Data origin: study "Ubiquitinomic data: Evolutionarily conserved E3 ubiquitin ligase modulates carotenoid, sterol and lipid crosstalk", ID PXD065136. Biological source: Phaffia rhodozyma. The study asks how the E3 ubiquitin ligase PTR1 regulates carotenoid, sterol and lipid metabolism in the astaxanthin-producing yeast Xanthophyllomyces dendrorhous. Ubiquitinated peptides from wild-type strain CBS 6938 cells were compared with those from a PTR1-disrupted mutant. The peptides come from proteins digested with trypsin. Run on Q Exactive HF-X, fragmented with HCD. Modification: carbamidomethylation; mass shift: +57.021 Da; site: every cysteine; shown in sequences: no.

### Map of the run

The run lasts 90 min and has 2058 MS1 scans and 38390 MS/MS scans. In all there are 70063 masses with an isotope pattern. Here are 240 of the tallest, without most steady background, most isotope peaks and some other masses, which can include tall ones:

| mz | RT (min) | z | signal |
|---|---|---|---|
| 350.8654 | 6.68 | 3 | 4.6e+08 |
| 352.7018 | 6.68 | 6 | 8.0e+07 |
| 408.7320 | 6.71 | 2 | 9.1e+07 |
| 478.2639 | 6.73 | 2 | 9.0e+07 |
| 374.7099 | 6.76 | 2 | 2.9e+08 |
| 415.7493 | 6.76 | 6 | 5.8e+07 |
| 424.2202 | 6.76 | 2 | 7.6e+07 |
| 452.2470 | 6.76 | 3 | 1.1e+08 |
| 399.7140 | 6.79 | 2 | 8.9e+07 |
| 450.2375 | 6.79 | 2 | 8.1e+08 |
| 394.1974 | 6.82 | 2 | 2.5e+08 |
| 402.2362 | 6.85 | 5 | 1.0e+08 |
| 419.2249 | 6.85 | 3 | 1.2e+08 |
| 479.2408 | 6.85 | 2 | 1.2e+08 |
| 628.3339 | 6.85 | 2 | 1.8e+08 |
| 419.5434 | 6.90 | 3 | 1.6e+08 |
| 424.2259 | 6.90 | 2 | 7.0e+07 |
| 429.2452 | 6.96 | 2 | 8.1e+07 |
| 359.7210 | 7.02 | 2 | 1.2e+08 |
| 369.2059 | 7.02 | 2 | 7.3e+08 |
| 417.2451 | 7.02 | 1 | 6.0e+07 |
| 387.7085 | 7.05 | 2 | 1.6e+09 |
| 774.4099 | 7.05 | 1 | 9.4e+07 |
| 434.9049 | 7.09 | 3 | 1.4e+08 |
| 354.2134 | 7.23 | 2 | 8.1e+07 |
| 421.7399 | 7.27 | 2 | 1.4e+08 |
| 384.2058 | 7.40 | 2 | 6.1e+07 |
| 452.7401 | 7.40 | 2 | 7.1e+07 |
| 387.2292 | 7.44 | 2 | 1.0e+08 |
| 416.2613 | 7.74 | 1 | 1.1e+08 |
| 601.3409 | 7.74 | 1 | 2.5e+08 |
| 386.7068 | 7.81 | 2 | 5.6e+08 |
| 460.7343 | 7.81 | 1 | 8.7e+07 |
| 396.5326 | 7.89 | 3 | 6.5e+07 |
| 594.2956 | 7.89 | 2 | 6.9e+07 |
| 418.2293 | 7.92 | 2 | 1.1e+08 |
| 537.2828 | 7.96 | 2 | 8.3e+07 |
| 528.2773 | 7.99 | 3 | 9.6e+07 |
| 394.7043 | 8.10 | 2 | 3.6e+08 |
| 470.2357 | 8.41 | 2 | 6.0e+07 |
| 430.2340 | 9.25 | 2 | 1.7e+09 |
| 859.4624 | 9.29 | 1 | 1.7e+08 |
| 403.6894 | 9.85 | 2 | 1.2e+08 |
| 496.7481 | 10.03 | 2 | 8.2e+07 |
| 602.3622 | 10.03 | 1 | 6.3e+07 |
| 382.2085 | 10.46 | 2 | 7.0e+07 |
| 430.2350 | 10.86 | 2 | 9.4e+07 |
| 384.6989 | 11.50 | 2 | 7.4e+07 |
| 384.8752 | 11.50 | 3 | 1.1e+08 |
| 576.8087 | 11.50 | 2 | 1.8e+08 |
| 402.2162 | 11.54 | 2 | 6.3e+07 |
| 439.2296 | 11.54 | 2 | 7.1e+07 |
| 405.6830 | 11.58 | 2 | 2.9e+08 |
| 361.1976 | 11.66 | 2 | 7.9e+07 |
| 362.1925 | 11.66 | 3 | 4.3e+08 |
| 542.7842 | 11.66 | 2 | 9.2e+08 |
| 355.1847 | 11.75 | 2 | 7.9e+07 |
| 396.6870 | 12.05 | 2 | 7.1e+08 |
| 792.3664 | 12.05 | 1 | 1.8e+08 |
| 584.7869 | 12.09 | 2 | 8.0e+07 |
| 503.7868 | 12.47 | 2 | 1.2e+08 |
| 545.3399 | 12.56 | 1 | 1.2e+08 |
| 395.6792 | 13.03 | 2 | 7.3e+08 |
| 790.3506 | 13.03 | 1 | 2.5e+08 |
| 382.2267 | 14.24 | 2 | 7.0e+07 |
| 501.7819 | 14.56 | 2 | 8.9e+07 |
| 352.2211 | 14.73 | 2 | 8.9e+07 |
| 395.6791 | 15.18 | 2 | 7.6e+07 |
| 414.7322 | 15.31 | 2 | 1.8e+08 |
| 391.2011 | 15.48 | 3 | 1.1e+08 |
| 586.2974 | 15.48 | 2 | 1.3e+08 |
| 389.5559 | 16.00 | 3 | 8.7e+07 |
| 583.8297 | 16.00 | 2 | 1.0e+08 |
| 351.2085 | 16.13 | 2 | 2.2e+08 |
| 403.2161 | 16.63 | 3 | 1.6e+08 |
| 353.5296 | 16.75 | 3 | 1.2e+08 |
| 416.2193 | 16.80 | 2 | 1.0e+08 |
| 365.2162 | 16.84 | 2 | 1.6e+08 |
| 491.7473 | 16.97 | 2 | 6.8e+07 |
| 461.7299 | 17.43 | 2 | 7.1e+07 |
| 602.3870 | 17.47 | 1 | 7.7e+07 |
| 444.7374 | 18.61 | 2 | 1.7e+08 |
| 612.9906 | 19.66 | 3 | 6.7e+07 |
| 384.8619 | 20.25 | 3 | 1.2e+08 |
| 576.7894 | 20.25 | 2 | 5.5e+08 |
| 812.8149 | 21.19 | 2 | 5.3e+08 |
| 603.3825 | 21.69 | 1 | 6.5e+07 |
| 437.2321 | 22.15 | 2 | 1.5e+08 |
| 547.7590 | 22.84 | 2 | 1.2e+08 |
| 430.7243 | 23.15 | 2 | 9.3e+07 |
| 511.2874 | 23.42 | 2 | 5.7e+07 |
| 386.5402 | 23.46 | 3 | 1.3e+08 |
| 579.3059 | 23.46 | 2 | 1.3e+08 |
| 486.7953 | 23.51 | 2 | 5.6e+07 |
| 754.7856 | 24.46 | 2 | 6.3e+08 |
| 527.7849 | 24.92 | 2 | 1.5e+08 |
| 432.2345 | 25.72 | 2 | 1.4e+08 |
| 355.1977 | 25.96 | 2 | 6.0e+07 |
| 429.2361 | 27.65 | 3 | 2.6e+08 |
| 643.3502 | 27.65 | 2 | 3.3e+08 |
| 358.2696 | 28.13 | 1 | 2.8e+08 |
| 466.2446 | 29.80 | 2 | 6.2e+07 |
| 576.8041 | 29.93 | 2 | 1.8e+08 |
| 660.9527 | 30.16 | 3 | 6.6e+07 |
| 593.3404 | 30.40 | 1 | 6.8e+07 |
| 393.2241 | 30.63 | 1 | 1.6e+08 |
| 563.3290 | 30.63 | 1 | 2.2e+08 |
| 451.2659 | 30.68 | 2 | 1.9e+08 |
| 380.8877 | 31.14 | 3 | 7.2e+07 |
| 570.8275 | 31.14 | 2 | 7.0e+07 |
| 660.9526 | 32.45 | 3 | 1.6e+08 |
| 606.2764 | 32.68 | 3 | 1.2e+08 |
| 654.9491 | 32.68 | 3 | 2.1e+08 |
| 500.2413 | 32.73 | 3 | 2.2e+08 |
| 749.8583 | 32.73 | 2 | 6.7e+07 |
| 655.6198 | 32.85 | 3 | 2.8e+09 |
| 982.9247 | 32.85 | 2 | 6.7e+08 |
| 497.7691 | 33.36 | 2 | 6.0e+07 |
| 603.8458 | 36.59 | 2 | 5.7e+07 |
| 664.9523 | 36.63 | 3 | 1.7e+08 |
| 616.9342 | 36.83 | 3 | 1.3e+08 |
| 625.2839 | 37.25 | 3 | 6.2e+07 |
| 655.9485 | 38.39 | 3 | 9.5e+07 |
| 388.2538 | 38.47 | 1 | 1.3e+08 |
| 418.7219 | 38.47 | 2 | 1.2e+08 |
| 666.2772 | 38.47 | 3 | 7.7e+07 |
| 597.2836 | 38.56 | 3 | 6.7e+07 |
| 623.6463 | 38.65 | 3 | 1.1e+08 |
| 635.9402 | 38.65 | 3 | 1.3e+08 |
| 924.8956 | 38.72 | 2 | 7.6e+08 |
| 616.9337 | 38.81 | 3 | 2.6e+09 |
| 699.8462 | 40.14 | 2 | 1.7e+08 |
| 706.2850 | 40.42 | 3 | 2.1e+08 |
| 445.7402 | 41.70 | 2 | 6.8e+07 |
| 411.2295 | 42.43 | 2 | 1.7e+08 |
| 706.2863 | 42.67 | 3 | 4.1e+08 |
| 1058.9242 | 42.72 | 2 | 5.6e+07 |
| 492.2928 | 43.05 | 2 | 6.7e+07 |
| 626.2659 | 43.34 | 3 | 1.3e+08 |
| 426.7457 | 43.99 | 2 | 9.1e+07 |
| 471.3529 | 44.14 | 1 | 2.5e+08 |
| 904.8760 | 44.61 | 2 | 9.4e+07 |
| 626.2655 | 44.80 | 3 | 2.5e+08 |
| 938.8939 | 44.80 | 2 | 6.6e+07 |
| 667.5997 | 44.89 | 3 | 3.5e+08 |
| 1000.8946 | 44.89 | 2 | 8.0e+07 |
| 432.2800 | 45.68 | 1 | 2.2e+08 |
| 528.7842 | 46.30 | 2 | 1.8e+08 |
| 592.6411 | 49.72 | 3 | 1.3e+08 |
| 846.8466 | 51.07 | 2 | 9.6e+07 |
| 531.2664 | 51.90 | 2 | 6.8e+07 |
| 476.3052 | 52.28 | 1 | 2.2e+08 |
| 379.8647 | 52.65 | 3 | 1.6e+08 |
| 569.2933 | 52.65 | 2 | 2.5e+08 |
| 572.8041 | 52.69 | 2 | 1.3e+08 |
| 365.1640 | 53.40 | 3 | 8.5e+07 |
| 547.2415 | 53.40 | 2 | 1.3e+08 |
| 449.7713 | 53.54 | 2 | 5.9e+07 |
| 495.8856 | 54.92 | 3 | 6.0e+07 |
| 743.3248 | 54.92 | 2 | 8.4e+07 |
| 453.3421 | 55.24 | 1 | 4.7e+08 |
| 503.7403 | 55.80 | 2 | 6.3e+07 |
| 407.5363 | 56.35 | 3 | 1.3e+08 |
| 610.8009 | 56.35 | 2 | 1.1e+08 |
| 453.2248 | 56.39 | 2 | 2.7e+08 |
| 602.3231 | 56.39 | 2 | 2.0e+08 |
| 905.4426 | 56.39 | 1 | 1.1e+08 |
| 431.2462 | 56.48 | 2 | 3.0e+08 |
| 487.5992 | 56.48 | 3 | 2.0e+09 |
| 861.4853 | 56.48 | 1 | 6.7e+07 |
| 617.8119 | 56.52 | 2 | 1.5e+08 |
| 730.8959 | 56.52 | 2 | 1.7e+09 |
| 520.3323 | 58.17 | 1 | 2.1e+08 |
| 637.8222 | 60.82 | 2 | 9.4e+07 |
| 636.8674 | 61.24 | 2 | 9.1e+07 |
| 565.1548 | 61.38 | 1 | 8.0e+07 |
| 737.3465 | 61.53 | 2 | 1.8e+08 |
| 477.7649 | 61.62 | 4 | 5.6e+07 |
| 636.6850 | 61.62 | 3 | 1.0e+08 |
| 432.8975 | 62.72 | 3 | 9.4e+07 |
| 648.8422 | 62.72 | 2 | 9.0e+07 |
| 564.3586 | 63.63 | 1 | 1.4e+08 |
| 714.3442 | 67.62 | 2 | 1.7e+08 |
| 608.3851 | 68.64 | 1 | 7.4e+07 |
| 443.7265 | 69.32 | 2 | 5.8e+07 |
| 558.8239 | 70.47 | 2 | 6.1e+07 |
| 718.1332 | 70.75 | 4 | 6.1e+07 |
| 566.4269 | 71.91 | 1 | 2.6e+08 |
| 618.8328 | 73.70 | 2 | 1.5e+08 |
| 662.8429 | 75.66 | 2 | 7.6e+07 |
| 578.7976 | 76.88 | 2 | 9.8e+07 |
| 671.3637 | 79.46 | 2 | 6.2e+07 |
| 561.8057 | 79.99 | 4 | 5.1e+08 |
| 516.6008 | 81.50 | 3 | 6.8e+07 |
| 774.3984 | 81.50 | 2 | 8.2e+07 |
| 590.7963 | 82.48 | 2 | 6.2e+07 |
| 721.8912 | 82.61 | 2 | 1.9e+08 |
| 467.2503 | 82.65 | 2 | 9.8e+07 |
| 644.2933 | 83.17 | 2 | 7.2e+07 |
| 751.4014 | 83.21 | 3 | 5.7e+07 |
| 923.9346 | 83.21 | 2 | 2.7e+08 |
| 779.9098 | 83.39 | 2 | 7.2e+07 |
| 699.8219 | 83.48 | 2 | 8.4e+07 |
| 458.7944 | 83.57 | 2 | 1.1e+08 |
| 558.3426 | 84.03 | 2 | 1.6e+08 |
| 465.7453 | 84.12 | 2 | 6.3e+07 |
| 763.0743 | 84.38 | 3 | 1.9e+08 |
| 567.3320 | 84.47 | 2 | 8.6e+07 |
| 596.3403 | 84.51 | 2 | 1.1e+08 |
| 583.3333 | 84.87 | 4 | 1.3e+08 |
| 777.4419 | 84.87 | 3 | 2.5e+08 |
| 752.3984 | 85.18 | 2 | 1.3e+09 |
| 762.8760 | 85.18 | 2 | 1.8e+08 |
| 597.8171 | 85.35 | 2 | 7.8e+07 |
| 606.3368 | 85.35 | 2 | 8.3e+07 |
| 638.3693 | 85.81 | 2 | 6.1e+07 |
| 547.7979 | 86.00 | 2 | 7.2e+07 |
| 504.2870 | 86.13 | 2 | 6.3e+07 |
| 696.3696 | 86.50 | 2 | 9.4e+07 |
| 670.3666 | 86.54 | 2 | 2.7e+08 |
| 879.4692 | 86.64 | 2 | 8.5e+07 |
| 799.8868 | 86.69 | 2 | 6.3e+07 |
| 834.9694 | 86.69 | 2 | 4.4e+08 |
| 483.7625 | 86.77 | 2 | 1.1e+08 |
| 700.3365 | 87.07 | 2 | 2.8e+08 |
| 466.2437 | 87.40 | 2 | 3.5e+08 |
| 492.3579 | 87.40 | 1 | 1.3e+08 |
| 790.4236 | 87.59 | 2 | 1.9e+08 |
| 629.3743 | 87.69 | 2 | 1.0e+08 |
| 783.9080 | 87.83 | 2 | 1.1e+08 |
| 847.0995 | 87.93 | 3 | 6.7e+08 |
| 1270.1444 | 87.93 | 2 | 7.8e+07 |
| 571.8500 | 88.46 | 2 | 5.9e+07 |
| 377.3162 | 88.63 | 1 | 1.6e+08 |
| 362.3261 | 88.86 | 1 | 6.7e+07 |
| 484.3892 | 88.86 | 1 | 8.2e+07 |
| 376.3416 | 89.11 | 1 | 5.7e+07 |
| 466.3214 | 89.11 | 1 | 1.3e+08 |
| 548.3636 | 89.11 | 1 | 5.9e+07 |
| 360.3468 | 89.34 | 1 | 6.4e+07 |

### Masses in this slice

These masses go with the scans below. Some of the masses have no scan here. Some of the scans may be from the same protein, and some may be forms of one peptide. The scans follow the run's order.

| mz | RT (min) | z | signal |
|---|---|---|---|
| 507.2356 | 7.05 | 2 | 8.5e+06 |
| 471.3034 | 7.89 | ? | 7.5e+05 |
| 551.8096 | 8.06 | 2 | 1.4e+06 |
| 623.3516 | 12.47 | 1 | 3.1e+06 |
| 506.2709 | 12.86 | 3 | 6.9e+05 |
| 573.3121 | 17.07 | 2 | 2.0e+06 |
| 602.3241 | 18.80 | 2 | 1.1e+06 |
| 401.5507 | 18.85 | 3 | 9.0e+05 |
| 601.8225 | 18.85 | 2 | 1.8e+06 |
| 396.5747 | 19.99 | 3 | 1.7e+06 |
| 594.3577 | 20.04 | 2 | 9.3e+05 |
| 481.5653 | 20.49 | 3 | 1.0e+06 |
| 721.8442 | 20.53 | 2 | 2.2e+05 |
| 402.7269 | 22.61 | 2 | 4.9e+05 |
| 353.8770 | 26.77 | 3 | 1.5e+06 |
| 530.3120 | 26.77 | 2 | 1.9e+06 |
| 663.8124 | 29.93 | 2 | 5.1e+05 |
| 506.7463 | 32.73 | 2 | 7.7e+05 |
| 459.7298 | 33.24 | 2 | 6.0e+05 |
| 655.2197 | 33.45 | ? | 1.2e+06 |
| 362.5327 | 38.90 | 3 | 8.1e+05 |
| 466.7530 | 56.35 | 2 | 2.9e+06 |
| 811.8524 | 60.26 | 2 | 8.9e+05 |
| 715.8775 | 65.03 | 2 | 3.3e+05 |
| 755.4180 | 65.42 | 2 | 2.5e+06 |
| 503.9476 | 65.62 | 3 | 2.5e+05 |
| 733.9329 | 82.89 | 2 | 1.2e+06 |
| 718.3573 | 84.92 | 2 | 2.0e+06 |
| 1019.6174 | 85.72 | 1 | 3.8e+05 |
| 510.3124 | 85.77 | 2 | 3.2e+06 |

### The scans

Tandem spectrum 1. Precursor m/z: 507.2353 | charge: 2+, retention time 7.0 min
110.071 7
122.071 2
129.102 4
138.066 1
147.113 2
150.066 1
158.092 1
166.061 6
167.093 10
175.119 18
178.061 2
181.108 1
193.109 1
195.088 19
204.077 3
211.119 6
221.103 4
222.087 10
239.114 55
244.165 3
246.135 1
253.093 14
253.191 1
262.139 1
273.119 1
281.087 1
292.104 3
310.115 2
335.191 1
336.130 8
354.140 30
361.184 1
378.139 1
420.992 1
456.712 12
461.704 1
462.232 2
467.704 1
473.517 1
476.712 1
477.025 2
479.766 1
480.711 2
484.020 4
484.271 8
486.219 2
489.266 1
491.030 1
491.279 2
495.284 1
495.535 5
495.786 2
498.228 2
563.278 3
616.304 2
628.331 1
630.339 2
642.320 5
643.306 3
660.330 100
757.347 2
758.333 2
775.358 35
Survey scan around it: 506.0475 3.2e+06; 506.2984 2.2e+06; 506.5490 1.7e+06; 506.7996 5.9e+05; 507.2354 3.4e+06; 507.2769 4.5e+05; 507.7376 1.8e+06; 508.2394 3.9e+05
Call: THDPTTADR
How sure: 99%
Source protein: peptide-methionine (S)-S-oxide reductase (A0A0F7SU22, Phaffia rhodozyma)
Ion assignments:
* 110.071 = imm. H
* 158.092 = y1-NH3
* 175.119 = y1
* 211.119 = a2
* 221.103 = b2-H2O
* 239.114 = b2
* 253.093 = int HD
* 273.119 = y2-NH3
* 336.130 = b3-H2O
* 354.140 = b3
* 361.184 = y3
* 456.712 = y8^2+
* 462.232 = y4
* 486.219 = int PTTAD
* 498.228 = parent-H2O^2+
* 563.278 = y5
* 642.320 = y6-H2O
* 643.306 = y6-NH3
* 660.330 = y6
* 757.347 = y7-H2O
* 758.333 = y7-NH3
* 775.358 = y7

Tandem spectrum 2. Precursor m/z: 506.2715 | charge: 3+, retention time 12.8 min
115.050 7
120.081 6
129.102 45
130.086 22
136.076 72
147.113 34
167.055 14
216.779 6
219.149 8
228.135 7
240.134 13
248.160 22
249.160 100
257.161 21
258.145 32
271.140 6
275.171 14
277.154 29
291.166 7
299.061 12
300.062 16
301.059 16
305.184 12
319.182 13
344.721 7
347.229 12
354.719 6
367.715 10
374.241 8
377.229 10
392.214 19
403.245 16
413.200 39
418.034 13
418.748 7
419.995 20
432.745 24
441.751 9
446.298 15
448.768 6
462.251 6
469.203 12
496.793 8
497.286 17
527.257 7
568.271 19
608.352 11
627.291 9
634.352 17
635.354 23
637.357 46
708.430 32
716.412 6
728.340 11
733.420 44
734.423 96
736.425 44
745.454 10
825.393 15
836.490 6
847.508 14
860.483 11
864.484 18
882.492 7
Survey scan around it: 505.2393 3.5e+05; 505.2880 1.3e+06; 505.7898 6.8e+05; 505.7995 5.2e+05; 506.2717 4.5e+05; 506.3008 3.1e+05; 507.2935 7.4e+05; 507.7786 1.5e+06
Call: ENKDVADGK[GG]VVTK
How sure: 99%
Source protein: Clathrin assembly protein AP180 and related proteins, contain ENTH domain (A0A0F7SL50, Phaffia rhodozyma)
Ion assignments:
* 129.102 = y1-H2O
* 130.086 = y1-NH3
* 147.113 = y1
* 248.160 = y2
* 344.721 = y5^2+
* 347.229 = y3
* 446.298 = y4
* 469.203 = b4-H2O
* 527.257 = b9-H2O^2+
* 568.271 = b5-H2O
* 637.357 = y11^2+
* 745.454 = y6
* 860.483 = y7

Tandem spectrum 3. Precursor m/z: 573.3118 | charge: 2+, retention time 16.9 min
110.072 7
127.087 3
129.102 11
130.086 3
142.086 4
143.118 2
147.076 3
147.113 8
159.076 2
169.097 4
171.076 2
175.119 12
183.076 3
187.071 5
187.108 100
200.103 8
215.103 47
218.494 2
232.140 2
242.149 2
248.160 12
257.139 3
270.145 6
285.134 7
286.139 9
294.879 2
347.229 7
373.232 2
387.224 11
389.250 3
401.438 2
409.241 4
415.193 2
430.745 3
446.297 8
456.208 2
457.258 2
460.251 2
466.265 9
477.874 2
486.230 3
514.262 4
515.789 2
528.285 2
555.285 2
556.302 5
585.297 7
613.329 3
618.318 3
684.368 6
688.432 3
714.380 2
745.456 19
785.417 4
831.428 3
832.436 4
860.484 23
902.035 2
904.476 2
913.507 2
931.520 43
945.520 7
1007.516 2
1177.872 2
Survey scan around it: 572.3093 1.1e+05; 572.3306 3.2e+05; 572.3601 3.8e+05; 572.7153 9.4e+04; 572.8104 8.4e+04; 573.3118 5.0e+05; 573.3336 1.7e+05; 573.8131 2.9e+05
Compared with scan 2, the neutral mass is about 371.18 Da lighter. Recurring here: scan 2's y1, y2, y3, y4, y6 and y7.
Call: DVADGK[GG]VVTK
How sure: 99%
Source protein: Clathrin assembly protein AP180 and related proteins, contain ENTH domain (A0A0F7SL50, Phaffia rhodozyma)
Ion assignments:
* 129.102 = y1-H2O
* 130.086 = y1-NH3
* 147.113 = y1
* 159.076 = int AD-CO
* 187.071 = int AD
* 187.108 = a2
* 215.103 = b2
* 248.160 = y2
* 286.139 = b3
* 347.229 = y3
* 373.232 = y6^2+
* 415.193 = int DGK[GG]
* 430.745 = y7^2+
* 446.297 = y4
* 457.258 = y8-H2O^2+
* 466.265 = y8^2+
* 486.230 = int ADGK[GG]
* 514.262 = int DGK[GG]V
* 688.432 = y5
* 745.456 = y6
* 860.484 = y7
* 913.507 = y8-H2O
* 931.520 = y8

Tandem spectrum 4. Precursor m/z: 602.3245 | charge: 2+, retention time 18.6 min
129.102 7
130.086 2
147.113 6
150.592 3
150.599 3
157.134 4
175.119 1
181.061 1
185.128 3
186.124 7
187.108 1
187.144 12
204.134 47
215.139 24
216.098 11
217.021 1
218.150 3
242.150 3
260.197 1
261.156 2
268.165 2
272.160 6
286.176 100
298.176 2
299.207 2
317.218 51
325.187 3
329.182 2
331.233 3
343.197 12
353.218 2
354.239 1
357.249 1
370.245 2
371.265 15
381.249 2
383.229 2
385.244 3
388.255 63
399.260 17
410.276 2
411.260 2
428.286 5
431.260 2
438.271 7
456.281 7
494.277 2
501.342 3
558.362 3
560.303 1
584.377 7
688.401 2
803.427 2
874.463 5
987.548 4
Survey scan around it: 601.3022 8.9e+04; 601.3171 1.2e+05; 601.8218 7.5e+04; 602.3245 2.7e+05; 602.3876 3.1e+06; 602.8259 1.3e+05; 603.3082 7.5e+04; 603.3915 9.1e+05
Call: SQLADKEGLGGK as its M+1 isotope
How sure: 99%
Source protein: non-chaperonin molecular chaperone ATPase (A0A0F7SXV6, Phaffia rhodozyma)
Ion assignments:
* 129.102 = y1-H2O
* 130.086 = y1-NH3
* 147.113 = y1
* 186.124 = y2-H2O
* 187.108 = y2-NH3
* 204.134 = y2
* 216.098 = b2
* 261.156 = y3
* 329.182 = b3
* 431.260 = y5
* 494.277 = y10^2+
* 560.303 = y6
* 688.401 = y7
* 803.427 = y8
* 874.463 = y9
* 987.548 = y10

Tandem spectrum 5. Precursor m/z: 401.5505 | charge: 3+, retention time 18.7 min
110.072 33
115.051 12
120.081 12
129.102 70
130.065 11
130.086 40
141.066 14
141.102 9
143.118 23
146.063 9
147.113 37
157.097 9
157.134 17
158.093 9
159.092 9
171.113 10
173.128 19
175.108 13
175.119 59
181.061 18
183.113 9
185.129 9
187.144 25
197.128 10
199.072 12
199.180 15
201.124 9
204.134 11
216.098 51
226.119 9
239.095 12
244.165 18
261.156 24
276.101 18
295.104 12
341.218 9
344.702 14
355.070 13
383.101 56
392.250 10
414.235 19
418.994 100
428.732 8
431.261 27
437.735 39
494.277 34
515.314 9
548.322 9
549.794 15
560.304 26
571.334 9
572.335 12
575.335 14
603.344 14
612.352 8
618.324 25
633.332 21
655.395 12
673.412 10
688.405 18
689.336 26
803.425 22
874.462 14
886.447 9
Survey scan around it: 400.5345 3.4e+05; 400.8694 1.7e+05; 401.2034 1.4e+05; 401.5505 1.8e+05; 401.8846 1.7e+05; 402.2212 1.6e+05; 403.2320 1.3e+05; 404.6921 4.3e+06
Call: SQLADKEGLGGK
How sure: 99%
Source protein: non-chaperonin molecular chaperone ATPase (A0A0F7SXV6, Phaffia rhodozyma)
Ion assignments:
* 129.102 = y1-H2O
* 130.086 = y1-NH3
* 147.113 = y1
* 199.072 = b2-NH3
* 204.134 = y2
* 216.098 = b2
* 261.156 = y3
* 344.702 = y7^2+
* 414.235 = y5-NH3
* 428.732 = y9-H2O^2+
* 431.261 = y5
* 437.735 = y9^2+
* 494.277 = y10^2+
* 549.794 = y11-NH3^2+
* 560.304 = y6
* 688.405 = y7
* 803.425 = y8
* 874.462 = y9

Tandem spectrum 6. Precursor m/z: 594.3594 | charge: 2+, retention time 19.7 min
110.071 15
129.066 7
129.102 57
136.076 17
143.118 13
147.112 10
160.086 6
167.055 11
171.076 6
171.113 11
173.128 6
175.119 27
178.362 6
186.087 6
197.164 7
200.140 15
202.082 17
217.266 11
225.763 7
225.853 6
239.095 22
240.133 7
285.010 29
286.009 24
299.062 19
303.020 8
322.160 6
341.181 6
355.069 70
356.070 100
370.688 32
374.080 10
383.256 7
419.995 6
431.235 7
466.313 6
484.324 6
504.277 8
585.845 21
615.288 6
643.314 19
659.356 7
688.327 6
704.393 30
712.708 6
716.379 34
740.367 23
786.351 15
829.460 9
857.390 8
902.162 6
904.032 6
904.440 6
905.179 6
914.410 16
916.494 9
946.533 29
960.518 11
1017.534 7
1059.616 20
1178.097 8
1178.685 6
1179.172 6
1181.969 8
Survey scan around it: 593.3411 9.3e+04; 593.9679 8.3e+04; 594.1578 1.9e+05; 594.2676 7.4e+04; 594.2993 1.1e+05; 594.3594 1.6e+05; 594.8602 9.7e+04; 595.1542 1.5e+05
Call: KLK[GG]SLTVER
How sure: 99%
Source protein: Clathrin assembly protein AP180 and related proteins, contain ENTH domain (A0A0F7SL50, Phaffia rhodozyma)
Ion assignments:
* 175.119 = y1
* 466.313 = b3-H2O
* 484.324 = b3
* 504.277 = y4
* 585.845 = parent-NH3^2+
* 704.393 = y6
* 946.533 = y7
* 1059.616 = y8
Likely also present: SGGAGAGNGYYGR, 2+, precursor 593.77. Ions: b3 202.082, y5 615.288, y7 786.351, y8 857.390, y9 914.410

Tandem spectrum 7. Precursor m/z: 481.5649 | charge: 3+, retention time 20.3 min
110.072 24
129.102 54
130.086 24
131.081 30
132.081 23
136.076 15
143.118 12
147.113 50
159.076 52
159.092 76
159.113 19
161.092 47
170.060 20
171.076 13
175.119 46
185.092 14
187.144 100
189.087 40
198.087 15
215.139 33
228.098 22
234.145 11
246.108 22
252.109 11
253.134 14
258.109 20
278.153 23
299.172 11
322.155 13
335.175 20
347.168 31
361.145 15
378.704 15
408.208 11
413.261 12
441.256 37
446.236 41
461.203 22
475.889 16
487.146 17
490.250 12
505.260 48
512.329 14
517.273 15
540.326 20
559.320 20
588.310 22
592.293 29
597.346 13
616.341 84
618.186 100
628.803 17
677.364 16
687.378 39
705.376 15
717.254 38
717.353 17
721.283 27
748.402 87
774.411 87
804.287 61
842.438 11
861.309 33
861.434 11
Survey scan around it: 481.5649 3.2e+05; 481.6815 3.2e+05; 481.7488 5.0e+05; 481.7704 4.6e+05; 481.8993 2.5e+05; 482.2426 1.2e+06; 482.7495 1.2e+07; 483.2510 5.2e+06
Call: WYNHHLSPSSSK
How sure: 99%
Source protein: Ribosomal RNA-processing protein 44 (A0A0F7STU8, Phaffia rhodozyma)
Ion assignments:
* 110.072 = imm. H
* 129.102 = y1-H2O
* 130.086 = y1-NH3
* 136.076 = imm. Y
* 147.113 = y1
* 159.092 = imm. W
* 161.092 = y3^2+
* 234.145 = y2
* 253.134 = y5^2+
* 322.155 = a2
* 361.145 = b5-NH3^2+
* 408.208 = y4
* 461.203 = b7-NH3^2+
* 475.889 = parent-NH3^3+
* 490.250 = y9^2+
* 505.260 = y5
* 592.293 = y6
* 628.803 = y11^2+
* 705.376 = y7
* 721.283 = b5-NH3
* 842.438 = y8

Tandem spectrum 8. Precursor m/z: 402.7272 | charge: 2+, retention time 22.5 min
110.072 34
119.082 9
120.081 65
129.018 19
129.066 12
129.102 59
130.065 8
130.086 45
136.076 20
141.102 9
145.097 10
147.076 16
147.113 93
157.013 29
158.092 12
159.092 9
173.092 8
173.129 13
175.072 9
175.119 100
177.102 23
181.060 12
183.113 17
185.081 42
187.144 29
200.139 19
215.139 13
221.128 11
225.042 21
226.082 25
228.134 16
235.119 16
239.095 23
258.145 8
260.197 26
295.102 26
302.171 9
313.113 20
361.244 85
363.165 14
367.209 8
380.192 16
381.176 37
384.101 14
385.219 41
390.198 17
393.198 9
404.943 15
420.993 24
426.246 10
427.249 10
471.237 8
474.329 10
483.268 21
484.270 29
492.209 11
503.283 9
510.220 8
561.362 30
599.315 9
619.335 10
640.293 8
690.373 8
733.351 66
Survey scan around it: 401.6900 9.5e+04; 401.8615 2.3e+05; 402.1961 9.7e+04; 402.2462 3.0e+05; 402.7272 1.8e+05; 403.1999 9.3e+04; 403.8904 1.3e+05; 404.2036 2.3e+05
Call: ENSITIK
How sure: 95%
Source protein: non-chaperonin molecular chaperone ATPase (A0A0F7SXV6, Phaffia rhodozyma)
Ion assignments:
* 129.102 = y1-H2O
* 130.086 = y1-NH3
* 147.113 = y1
* 226.082 = b2-H2O
* 260.197 = y2
* 302.171 = int SIT
* 313.113 = b3-H2O
* 361.244 = y3
* 474.329 = y4
* 561.362 = y5

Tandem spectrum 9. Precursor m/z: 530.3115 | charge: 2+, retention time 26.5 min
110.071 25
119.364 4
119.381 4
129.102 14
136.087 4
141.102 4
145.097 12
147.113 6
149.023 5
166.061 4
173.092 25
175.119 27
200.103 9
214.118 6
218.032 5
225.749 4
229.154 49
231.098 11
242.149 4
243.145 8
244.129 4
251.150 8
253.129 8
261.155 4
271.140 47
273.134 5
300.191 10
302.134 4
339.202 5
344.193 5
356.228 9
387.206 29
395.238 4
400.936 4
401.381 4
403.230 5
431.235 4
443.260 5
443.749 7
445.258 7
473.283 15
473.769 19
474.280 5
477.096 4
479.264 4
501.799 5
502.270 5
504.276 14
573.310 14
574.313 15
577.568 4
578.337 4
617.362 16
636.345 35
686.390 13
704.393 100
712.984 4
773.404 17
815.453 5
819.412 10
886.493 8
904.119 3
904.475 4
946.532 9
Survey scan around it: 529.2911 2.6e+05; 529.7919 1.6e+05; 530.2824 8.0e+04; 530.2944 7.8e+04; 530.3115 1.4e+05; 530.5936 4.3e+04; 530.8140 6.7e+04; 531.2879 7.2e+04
Compared with scan 6, this peptide measures about 128.10 Da lighter. Recurring here: that scan's y1, y4, y6 and y7. Moved by the same mass: scan 6's b3 to 356.228 (b2 here).
Call: LK[GG]SLTVER
How sure: 99%
Source protein: Clathrin assembly protein AP180 and related proteins, contain ENTH domain (A0A0F7SL50, Phaffia rhodozyma)
Ion assignments:
* 175.119 = y1
* 244.129 = y4-NH3^2+
* 339.202 = b2-NH3
* 356.228 = b2
* 403.230 = y3
* 443.260 = b3
* 473.769 = y7^2+
* 504.276 = y4
* 617.362 = y5
* 704.393 = y6
* 946.532 = y7
Likely also present: TAAQIAAAANR, 2+, precursor 529.29. Ions: b2 173.092, y4 431.235, y5 502.270, y6 573.310, y7 686.390

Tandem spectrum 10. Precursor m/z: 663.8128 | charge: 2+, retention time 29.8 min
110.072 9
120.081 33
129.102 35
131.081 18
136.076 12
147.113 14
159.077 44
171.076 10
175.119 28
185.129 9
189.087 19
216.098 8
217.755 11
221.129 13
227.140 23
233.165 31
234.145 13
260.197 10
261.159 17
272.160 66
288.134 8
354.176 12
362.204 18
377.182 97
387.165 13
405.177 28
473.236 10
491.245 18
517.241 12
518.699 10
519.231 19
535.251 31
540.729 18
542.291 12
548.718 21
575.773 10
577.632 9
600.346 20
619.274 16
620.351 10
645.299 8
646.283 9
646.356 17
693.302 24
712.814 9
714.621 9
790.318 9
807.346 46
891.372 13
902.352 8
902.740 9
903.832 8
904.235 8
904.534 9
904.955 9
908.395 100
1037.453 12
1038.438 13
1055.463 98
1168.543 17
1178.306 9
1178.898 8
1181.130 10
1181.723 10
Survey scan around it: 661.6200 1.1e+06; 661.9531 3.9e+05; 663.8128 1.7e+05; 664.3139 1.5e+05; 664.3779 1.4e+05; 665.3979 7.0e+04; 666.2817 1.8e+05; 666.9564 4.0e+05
Call: SAIFTNSDEQSK
How sure: 99%
Source protein: peptide-methionine (S)-S-oxide reductase (A0A0F7SU22, Phaffia rhodozyma)
Ion assignments:
* 120.081 = imm. F
* 129.102 = y1-H2O
* 131.081 = a2
* 147.113 = y1
* 159.077 = b2
* 185.129 = int AI
* 216.098 = int TN
* 233.165 = int IF-CO
* 234.145 = y2
* 261.159 = int IF
* 272.160 = b3
* 362.204 = y3
* 473.236 = y4-H2O
* 491.245 = y4
* 519.231 = y9-H2O^2+
* 575.773 = y10-H2O^2+
* 693.302 = y6
* 790.318 = y7-NH3
* 807.346 = y7
* 891.372 = y8-NH3
* 908.395 = y8
* 1037.453 = y9-H2O
* 1038.438 = y9-NH3
* 1055.463 = y9
* 1168.543 = y10

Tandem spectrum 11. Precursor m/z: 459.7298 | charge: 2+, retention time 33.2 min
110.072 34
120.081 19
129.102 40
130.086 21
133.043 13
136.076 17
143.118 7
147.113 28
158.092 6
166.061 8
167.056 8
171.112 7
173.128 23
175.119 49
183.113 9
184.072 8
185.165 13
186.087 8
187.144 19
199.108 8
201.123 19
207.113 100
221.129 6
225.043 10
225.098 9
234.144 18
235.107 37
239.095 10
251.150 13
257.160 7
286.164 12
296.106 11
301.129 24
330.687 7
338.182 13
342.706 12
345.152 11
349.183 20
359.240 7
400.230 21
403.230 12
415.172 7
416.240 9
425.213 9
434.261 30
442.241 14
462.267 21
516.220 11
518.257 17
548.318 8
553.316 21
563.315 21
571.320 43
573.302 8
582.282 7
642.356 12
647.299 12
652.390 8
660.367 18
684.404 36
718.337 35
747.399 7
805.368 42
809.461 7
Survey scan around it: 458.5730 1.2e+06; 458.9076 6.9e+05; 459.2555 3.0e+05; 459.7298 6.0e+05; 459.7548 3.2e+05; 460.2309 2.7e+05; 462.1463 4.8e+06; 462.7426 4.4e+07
Call: LSAEDIDR
How sure: 99%
Source protein: non-chaperonin molecular chaperone ATPase (A0A0F7SXV6, Phaffia rhodozyma)
Ion assignments:
* 158.092 = y1-NH3
* 173.128 = a2
* 175.119 = y1
* 183.113 = b2-H2O
* 201.123 = b2
* 403.230 = y3
* 518.257 = y4
* 647.299 = y5
* 718.337 = y6
* 805.368 = y7

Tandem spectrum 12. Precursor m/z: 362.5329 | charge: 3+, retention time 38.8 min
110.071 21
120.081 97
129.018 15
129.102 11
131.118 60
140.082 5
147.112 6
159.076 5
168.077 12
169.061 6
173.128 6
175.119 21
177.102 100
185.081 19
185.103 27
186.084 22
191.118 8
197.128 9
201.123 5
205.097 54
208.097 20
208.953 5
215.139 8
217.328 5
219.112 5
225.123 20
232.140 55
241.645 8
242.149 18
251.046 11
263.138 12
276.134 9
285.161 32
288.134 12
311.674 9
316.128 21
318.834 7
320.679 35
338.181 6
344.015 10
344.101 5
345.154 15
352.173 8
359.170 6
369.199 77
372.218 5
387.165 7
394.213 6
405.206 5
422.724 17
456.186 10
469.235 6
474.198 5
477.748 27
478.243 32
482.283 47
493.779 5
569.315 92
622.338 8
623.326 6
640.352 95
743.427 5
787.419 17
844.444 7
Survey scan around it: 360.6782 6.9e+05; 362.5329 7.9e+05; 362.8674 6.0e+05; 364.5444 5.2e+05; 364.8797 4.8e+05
Call: LQGFASLHGR
How sure: 99%
Source protein: Dihydroorotase (A0A0F7SGR8, Phaffia rhodozyma)
Ion assignments:
* 110.071 = imm. H
* 120.081 = imm. F
* 159.076 = int AS
* 173.128 = int SL-CO
* 175.119 = y1
* 177.102 = int GF-CO
* 185.103 = y3^2+
* 191.118 = int FA-CO
* 201.123 = int SL
* 205.097 = int GF
* 219.112 = int FA
* 225.123 = b2-NH3
* 232.140 = y2
* 241.645 = y4^2+
* 242.149 = b2
* 276.134 = int GFA
* 285.161 = y5^2+
* 311.674 = y6-H2O^2+
* 320.679 = y6^2+
* 338.181 = int SLH
* 352.173 = y3-NH3
* 369.199 = y3
* 394.213 = y7^2+
* 422.724 = y8^2+
* 477.748 = y9-H2O^2+
* 478.243 = y9-NH3^2+
* 482.283 = y4
* 569.315 = y5
* 622.338 = y6-H2O
* 623.326 = y6-NH3
* 640.352 = y6
* 787.419 = y7
* 844.444 = y8

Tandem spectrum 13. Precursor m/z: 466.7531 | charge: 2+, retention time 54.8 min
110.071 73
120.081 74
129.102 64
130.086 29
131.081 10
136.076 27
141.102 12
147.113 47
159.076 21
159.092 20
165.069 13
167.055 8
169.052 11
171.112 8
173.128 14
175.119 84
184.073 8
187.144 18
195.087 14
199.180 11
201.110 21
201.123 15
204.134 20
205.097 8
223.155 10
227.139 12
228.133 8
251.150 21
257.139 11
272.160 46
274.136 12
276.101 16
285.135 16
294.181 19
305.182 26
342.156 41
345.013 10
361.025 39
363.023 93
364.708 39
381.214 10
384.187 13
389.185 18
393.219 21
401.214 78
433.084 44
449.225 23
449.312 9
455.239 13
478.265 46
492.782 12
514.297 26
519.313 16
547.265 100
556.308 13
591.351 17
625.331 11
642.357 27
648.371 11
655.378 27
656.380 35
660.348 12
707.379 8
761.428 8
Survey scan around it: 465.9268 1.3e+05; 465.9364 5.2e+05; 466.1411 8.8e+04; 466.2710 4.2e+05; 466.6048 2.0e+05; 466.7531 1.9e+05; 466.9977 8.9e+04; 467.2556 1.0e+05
Call: FGHLPSFK
How sure: 99%
Source protein: peptide-methionine (S)-S-oxide reductase (A0A0F7SU22, Phaffia rhodozyma)
Ion assignments:
* 110.071 = imm. H
* 120.081 = imm. F
* 129.102 = y1-H2O
* 130.086 = y1-NH3
* 147.113 = y1
* 205.097 = b2
* 294.181 = y2
* 342.156 = b3
* 364.708 = y6^2+
* 381.214 = y3
* 393.219 = y7^2+
* 455.239 = b4
* 478.265 = y4
* 591.351 = y5

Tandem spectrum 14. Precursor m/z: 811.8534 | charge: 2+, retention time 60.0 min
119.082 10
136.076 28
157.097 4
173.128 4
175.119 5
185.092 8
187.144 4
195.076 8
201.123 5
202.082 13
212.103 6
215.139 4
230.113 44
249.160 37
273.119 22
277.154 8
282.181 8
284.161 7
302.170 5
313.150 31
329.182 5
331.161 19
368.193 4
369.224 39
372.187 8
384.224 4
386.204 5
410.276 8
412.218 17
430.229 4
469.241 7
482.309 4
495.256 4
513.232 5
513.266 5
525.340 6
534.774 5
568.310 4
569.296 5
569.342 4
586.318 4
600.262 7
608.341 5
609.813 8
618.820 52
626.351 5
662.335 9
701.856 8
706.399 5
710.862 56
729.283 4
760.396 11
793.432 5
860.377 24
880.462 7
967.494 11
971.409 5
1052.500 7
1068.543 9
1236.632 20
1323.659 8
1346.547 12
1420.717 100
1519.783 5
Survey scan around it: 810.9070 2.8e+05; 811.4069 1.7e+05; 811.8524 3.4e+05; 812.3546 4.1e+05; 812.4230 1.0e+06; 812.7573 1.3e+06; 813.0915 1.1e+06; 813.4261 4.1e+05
Call: LYGGDEQPYSHDEL
How sure: 90%
Source protein: non-chaperonin molecular chaperone ATPase (A0A0F7SXV6, Phaffia rhodozyma)
Ion assignments:
* 136.076 = imm. Y
* 249.160 = a2
* 277.154 = b2
* 513.232 = y4
* 600.262 = y5
* 860.377 = b8
* 971.409 = y8-NH3
* 1346.547 = y12
Likely also present: TQTVTLNSAVPSPATSSSHSLPPR, 3+, precursor 812.42. Ions: y1 175.119, b2 230.113, b3 331.161, y3 369.224, b4 430.229, y4 482.309, y5 569.342, y6 706.399, y7 793.432, y8 880.462, y9 967.494, y10 1068.543, y12 1236.632, y13 1323.659, y14 1420.717, y15 1519.783

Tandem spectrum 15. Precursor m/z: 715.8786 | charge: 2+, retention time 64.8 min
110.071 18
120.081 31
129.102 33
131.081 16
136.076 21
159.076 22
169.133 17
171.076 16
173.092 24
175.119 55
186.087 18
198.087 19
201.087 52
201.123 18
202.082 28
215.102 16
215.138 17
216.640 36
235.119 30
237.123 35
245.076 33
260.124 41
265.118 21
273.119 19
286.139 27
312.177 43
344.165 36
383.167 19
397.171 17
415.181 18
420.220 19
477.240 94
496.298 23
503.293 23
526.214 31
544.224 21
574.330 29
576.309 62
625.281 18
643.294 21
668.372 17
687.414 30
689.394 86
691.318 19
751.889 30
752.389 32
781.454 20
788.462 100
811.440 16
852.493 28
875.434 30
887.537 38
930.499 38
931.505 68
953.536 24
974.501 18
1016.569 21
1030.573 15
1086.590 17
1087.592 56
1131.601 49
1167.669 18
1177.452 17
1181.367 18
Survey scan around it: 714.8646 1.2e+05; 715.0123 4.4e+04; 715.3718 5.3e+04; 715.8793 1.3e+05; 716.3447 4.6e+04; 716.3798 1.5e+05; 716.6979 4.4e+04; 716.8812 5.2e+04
Call: EAVDEVVLVGGSTR
How sure: 99%
Source protein: non-chaperonin molecular chaperone ATPase (A0A0F7SXV6, Phaffia rhodozyma)
Ion assignments:
* 173.092 = a2
* 175.119 = y1
* 201.087 = b2
* 202.082 = int GGS
* 286.139 = int AVD
* 397.171 = b4-H2O
* 415.181 = b4
* 420.220 = y4
* 477.240 = y5
* 526.214 = b5-H2O
* 544.224 = b5
* 576.309 = y6
* 625.281 = b6-H2O
* 643.294 = b6
* 689.394 = y7
* 788.462 = y8
* 887.537 = y9
* 1016.569 = y10
* 1131.601 = y11

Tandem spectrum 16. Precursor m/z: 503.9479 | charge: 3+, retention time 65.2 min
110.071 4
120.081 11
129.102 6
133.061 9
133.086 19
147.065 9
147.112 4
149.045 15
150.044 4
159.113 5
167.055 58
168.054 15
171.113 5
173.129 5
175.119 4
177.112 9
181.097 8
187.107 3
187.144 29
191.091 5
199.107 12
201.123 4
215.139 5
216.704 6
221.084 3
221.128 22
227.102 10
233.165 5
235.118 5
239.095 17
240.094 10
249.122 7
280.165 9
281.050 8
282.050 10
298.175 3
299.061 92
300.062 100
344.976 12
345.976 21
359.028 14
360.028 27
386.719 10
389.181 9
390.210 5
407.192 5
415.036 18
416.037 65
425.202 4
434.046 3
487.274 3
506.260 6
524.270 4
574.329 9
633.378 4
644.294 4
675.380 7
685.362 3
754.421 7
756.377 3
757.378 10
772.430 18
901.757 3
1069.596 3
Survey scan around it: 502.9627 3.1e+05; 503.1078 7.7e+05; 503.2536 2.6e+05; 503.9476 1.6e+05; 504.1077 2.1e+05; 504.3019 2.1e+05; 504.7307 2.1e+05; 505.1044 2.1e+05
Call: TIPEPTVPTAIQSR
How sure: 90%
Source protein: peptide-methionine (S)-S-oxide reductase (A0A0F7SU22, Phaffia rhodozyma)
Ion assignments:
* 175.119 = y1
* 187.144 = a2
* 215.139 = b2
* 386.719 = y7^2+
* 390.210 = y3
* 574.329 = y5
* 675.380 = y6
* 754.421 = y7-H2O
* 772.430 = y7
* 1069.596 = y10

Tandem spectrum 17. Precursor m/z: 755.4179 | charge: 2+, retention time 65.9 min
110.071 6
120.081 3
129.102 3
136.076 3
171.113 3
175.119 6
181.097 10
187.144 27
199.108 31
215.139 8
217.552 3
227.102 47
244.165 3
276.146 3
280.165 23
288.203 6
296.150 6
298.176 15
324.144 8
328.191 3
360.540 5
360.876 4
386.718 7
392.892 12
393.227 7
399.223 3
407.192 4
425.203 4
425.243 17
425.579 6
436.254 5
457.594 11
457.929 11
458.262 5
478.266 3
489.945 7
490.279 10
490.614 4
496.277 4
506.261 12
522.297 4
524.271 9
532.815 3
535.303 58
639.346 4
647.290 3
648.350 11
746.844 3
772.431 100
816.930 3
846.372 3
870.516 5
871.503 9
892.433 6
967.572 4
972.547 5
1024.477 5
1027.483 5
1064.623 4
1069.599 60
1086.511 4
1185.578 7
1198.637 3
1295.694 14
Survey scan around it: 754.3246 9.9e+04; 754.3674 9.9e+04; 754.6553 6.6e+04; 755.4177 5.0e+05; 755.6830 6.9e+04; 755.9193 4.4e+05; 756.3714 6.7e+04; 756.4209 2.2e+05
Same neutral mass as scan 16, in a different charge state. Recurring here: that scan's b2, y1, y7, y7^2+ and y10.
Call: TIPEPTVPTAIQSR
How sure: 99%
Source protein: peptide-methionine (S)-S-oxide reductase (A0A0F7SU22, Phaffia rhodozyma)
Ion assignments:
* 171.113 = int PT-CO
* 175.119 = y1
* 181.097 = int PT-H2O
* 187.144 = a2
* 199.108 = int PT
* 215.139 = b2
* 227.102 = int PE
* 280.165 = int PTV-H2O
* 298.176 = int PTV
* 386.718 = y7^2+
* 399.223 = int TVPT
* 425.203 = int PEPT
* 436.254 = y8^2+
* 478.266 = y9-NH3^2+
* 496.277 = int PTVPT
* 524.271 = int PEPTV
* 535.303 = y10^2+
* 648.350 = y12^2+
* 772.431 = y7
* 871.503 = y8
* 972.547 = y9
* 1069.599 = y10
* 1198.637 = y11
* 1295.694 = y12

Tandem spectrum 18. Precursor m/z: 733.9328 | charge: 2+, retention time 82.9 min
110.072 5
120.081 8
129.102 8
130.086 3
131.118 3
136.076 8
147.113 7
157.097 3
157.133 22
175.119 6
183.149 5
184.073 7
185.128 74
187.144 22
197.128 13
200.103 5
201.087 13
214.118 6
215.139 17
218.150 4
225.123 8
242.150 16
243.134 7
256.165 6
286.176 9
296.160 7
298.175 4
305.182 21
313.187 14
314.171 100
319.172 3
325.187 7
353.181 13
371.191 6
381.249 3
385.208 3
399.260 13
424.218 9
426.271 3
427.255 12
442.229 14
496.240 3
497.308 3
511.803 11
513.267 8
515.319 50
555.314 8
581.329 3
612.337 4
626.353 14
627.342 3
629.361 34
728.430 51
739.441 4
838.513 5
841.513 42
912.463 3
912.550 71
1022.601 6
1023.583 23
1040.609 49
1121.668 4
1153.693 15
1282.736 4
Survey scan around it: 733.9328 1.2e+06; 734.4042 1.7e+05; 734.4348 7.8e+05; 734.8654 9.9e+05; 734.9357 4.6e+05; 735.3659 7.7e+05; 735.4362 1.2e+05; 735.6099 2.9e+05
Call: LAEIQAIVNPISAK
How sure: 99%
Source protein: non-chaperonin molecular chaperone ATPase (A0A0F7SXV6, Phaffia rhodozyma)
Ion assignments:
* 129.102 = y1-H2O
* 130.086 = y1-NH3
* 147.113 = y1
* 157.133 = a2
* 185.128 = b2
* 200.103 = int QA
* 201.087 = int AE
* 214.118 = int VN
* 215.139 = int EI-CO
* 218.150 = y2
* 225.123 = int EI-H2O
* 242.150 = int IQ
* 243.134 = int EI
* 286.176 = a3
* 296.160 = b3-H2O
* 298.175 = int PIS
* 305.182 = y3
* 313.187 = int IQA
* 314.171 = b3
* 325.187 = int NPI
* 353.181 = int EIQ-H2O
* 371.191 = int EIQ
* 399.260 = a4
* 426.271 = int IQAI
* 427.255 = b4
* 442.229 = int AEIQ
* 497.308 = y5-H2O
* 511.803 = y10-H2O^2+
* 515.319 = y5
* 555.314 = b5
* 612.337 = y6-NH3
* 626.353 = b6
* 629.361 = y6
* 728.430 = y7
* 739.441 = b7
* 841.513 = y8
* 912.550 = y9
* 1022.601 = y10-H2O
* 1023.583 = y10-NH3
* 1040.609 = y10
* 1153.693 = y11
* 1282.736 = y12

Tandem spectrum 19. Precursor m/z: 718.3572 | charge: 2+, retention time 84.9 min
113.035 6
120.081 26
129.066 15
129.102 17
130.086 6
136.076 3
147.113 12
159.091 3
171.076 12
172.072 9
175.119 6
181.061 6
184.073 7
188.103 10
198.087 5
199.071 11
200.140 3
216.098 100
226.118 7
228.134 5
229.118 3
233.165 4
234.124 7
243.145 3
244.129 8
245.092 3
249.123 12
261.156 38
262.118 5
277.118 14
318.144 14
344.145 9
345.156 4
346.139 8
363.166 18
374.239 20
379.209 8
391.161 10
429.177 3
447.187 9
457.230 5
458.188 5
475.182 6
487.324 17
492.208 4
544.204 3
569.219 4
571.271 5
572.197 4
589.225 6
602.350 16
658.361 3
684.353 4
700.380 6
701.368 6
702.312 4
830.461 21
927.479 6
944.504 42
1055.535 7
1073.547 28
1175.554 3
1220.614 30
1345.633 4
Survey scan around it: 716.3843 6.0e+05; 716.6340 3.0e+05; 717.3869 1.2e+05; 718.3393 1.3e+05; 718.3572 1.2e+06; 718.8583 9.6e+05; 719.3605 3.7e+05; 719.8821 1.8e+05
Call: TNFENLDDLLNK
How sure: 99%
Source protein: Ribosomal RNA-processing protein 44 (A0A0F7STU8, Phaffia rhodozyma)
Ion assignments:
* 120.081 = imm. F
* 129.102 = y1-H2O
* 130.086 = y1-NH3
* 147.113 = y1
* 188.103 = a2
* 198.087 = b2-H2O
* 199.071 = b2-NH3
* 200.140 = int NL-CO
* 216.098 = b2
* 228.134 = int NL
* 229.118 = int LD
* 234.124 = int NF-CO
* 243.145 = y2-H2O
* 244.129 = y2-NH3
* 249.123 = int FE-CO
* 261.156 = y2
* 262.118 = int NF
* 277.118 = int FE
* 344.145 = int LDD
* 345.156 = b3-H2O
* 346.139 = b3-NH3
* 363.166 = b3
* 374.239 = y3
* 391.161 = int NFE
* 457.230 = int LDDL
* 458.188 = int NLDD
* 475.182 = b4-NH3
* 487.324 = y4
* 492.208 = b4
* 589.225 = b5-NH3
* 602.350 = y5
* 702.312 = b6-NH3
* 830.461 = y7
* 927.479 = y8-NH3
* 944.504 = y8
* 1055.535 = y9-H2O
* 1073.547 = y9
* 1175.554 = b10
* 1220.614 = y10

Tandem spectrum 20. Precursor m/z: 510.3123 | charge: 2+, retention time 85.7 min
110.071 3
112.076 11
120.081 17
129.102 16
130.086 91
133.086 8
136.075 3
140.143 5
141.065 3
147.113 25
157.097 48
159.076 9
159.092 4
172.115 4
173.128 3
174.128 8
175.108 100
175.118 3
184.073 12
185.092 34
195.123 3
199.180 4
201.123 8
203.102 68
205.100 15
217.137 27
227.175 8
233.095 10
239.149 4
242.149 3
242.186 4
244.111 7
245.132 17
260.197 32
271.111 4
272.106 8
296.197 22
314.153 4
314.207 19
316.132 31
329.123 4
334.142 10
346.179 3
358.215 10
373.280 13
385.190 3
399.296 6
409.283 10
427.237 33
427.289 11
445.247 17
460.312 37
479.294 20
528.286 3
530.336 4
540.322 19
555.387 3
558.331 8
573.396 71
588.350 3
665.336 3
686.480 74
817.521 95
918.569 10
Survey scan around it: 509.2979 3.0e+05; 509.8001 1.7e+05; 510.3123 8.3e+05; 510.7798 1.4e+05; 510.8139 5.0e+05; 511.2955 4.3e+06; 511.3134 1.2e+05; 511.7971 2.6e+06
Call: TTMILSILK
How sure: 99%
Source protein: Cobalamin synthesis protein (A0A0F7SFF7, Phaffia rhodozyma)
Ion assignments:
* 129.102 = y1-H2O
* 130.086 = y1-NH3
* 147.113 = y1
* 173.128 = int LS-CO
* 175.108 = a2
* 185.092 = b2-H2O
* 199.180 = int IL-CO
* 201.123 = int LS
* 203.102 = b2
* 205.100 = int TM-CO
* 217.137 = int MI-CO
* 227.175 = int IL
* 233.095 = int TM
* 242.186 = y2-H2O
* 245.132 = int MI
* 260.197 = y2
* 296.197 = int ILS-H2O
* 314.207 = int ILS
* 316.132 = b3-H2O
* 334.142 = b3
* 346.179 = int TMI
* 358.215 = int MIL
* 373.280 = y3
* 427.289 = int ILSI
* 445.247 = int MILS
* 460.312 = y4
* 555.387 = y5-H2O
* 573.396 = y5
* 686.480 = y6
* 817.521 = y7
* 918.569 = y8

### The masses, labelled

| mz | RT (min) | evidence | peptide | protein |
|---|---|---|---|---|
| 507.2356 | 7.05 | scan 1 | THDPTTADR | peptide-methionine (S)-S-oxide reductase (A0A0F7SU22) |
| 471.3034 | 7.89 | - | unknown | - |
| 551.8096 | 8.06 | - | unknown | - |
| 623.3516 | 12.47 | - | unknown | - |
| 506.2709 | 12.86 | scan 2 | ENKDVADGK[GG]VVTK | Clathrin assembly protein AP180 and related proteins, contain ENTH domain (A0A0F7SL50) |
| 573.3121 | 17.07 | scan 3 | DVADGK[GG]VVTK | Clathrin assembly protein AP180 and related proteins, contain ENTH domain (A0A0F7SL50) |
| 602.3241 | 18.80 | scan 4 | SQLADKEGLGGK as its M+1 isotope | non-chaperonin molecular chaperone ATPase (A0A0F7SXV6) |
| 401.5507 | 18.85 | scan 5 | SQLADKEGLGGK | non-chaperonin molecular chaperone ATPase (A0A0F7SXV6) |
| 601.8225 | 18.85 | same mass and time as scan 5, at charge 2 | SQLADKEGLGGK | non-chaperonin molecular chaperone ATPase (A0A0F7SXV6) |
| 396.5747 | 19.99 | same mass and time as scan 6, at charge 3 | KLK[GG]SLTVER | Clathrin assembly protein AP180 and related proteins, contain ENTH domain (A0A0F7SL50) |
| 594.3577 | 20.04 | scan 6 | KLK[GG]SLTVER | Clathrin assembly protein AP180 and related proteins, contain ENTH domain (A0A0F7SL50) |
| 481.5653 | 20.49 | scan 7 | WYNHHLSPSSSK | Ribosomal RNA-processing protein 44 (A0A0F7STU8) |
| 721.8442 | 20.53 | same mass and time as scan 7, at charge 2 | WYNHHLSPSSSK | Ribosomal RNA-processing protein 44 (A0A0F7STU8) |
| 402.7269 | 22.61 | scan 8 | ENSITIK | non-chaperonin molecular chaperone ATPase (A0A0F7SXV6) |
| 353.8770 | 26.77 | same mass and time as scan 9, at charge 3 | LK[GG]SLTVER | Clathrin assembly protein AP180 and related proteins, contain ENTH domain (A0A0F7SL50) |
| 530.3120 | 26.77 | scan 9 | LK[GG]SLTVER | Clathrin assembly protein AP180 and related proteins, contain ENTH domain (A0A0F7SL50) |
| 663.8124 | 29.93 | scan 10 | SAIFTNSDEQSK | peptide-methionine (S)-S-oxide reductase (A0A0F7SU22) |
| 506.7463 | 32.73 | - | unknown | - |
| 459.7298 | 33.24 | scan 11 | LSAEDIDR | non-chaperonin molecular chaperone ATPase (A0A0F7SXV6) |
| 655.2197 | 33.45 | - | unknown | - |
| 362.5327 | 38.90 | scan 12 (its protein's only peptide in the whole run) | LQGFASLHGR | Dihydroorotase (A0A0F7SGR8) (rests on one peptide) |
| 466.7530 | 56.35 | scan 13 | FGHLPSFK | peptide-methionine (S)-S-oxide reductase (A0A0F7SU22) |
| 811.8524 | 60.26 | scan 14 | LYGGDEQPYSHDEL | non-chaperonin molecular chaperone ATPase (A0A0F7SXV6) |
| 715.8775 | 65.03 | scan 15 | EAVDEVVLVGGSTR | non-chaperonin molecular chaperone ATPase (A0A0F7SXV6) |
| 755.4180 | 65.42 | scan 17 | TIPEPTVPTAIQSR | peptide-methionine (S)-S-oxide reductase (A0A0F7SU22) |
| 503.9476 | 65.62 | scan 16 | TIPEPTVPTAIQSR | peptide-methionine (S)-S-oxide reductase (A0A0F7SU22) |
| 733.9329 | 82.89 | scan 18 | LAEIQAIVNPISAK | non-chaperonin molecular chaperone ATPase (A0A0F7SXV6) |
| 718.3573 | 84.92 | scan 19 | TNFENLDDLLNK | Ribosomal RNA-processing protein 44 (A0A0F7STU8) |
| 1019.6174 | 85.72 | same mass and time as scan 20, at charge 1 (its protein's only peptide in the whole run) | TTMILSILK | Cobalamin synthesis protein (A0A0F7SFF7) (rests on one peptide) |
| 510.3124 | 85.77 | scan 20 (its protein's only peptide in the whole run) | TTMILSILK | Cobalamin synthesis protein (A0A0F7SFF7) (rests on one peptide) |

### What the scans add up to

- Scans 1, 10, 13, 16 and 17: 4 peptides of peptide-methionine (S)-S-oxide reductase (A0A0F7SU22, Phaffia rhodozyma). These scans cover residues 77-90, 113-120, 170-178 and 189-200 of its 258 residues.
- Scans 2, 3, 6 and 9: 4 peptides of Clathrin assembly protein AP180 and related proteins, contain ENTH domain (A0A0F7SL50, Phaffia rhodozyma). These scans cover residues 162-170 and 305-317 of its 850 residues.
- Scans 4, 5, 8, 11, 14, 15 and 18: 6 peptides of non-chaperonin molecular chaperone ATPase (A0A0F7SXV6, Phaffia rhodozyma). These scans cover residues 367-380, 534-540, 546-553, 587-598 and 634-661 of its 661 residues.
- Scans 7 and 19: 2 peptides of Ribosomal RNA-processing protein 44 (A0A0F7STU8, Phaffia rhodozyma). These scans cover residues 169-180 and 752-763 of its 1019 residues.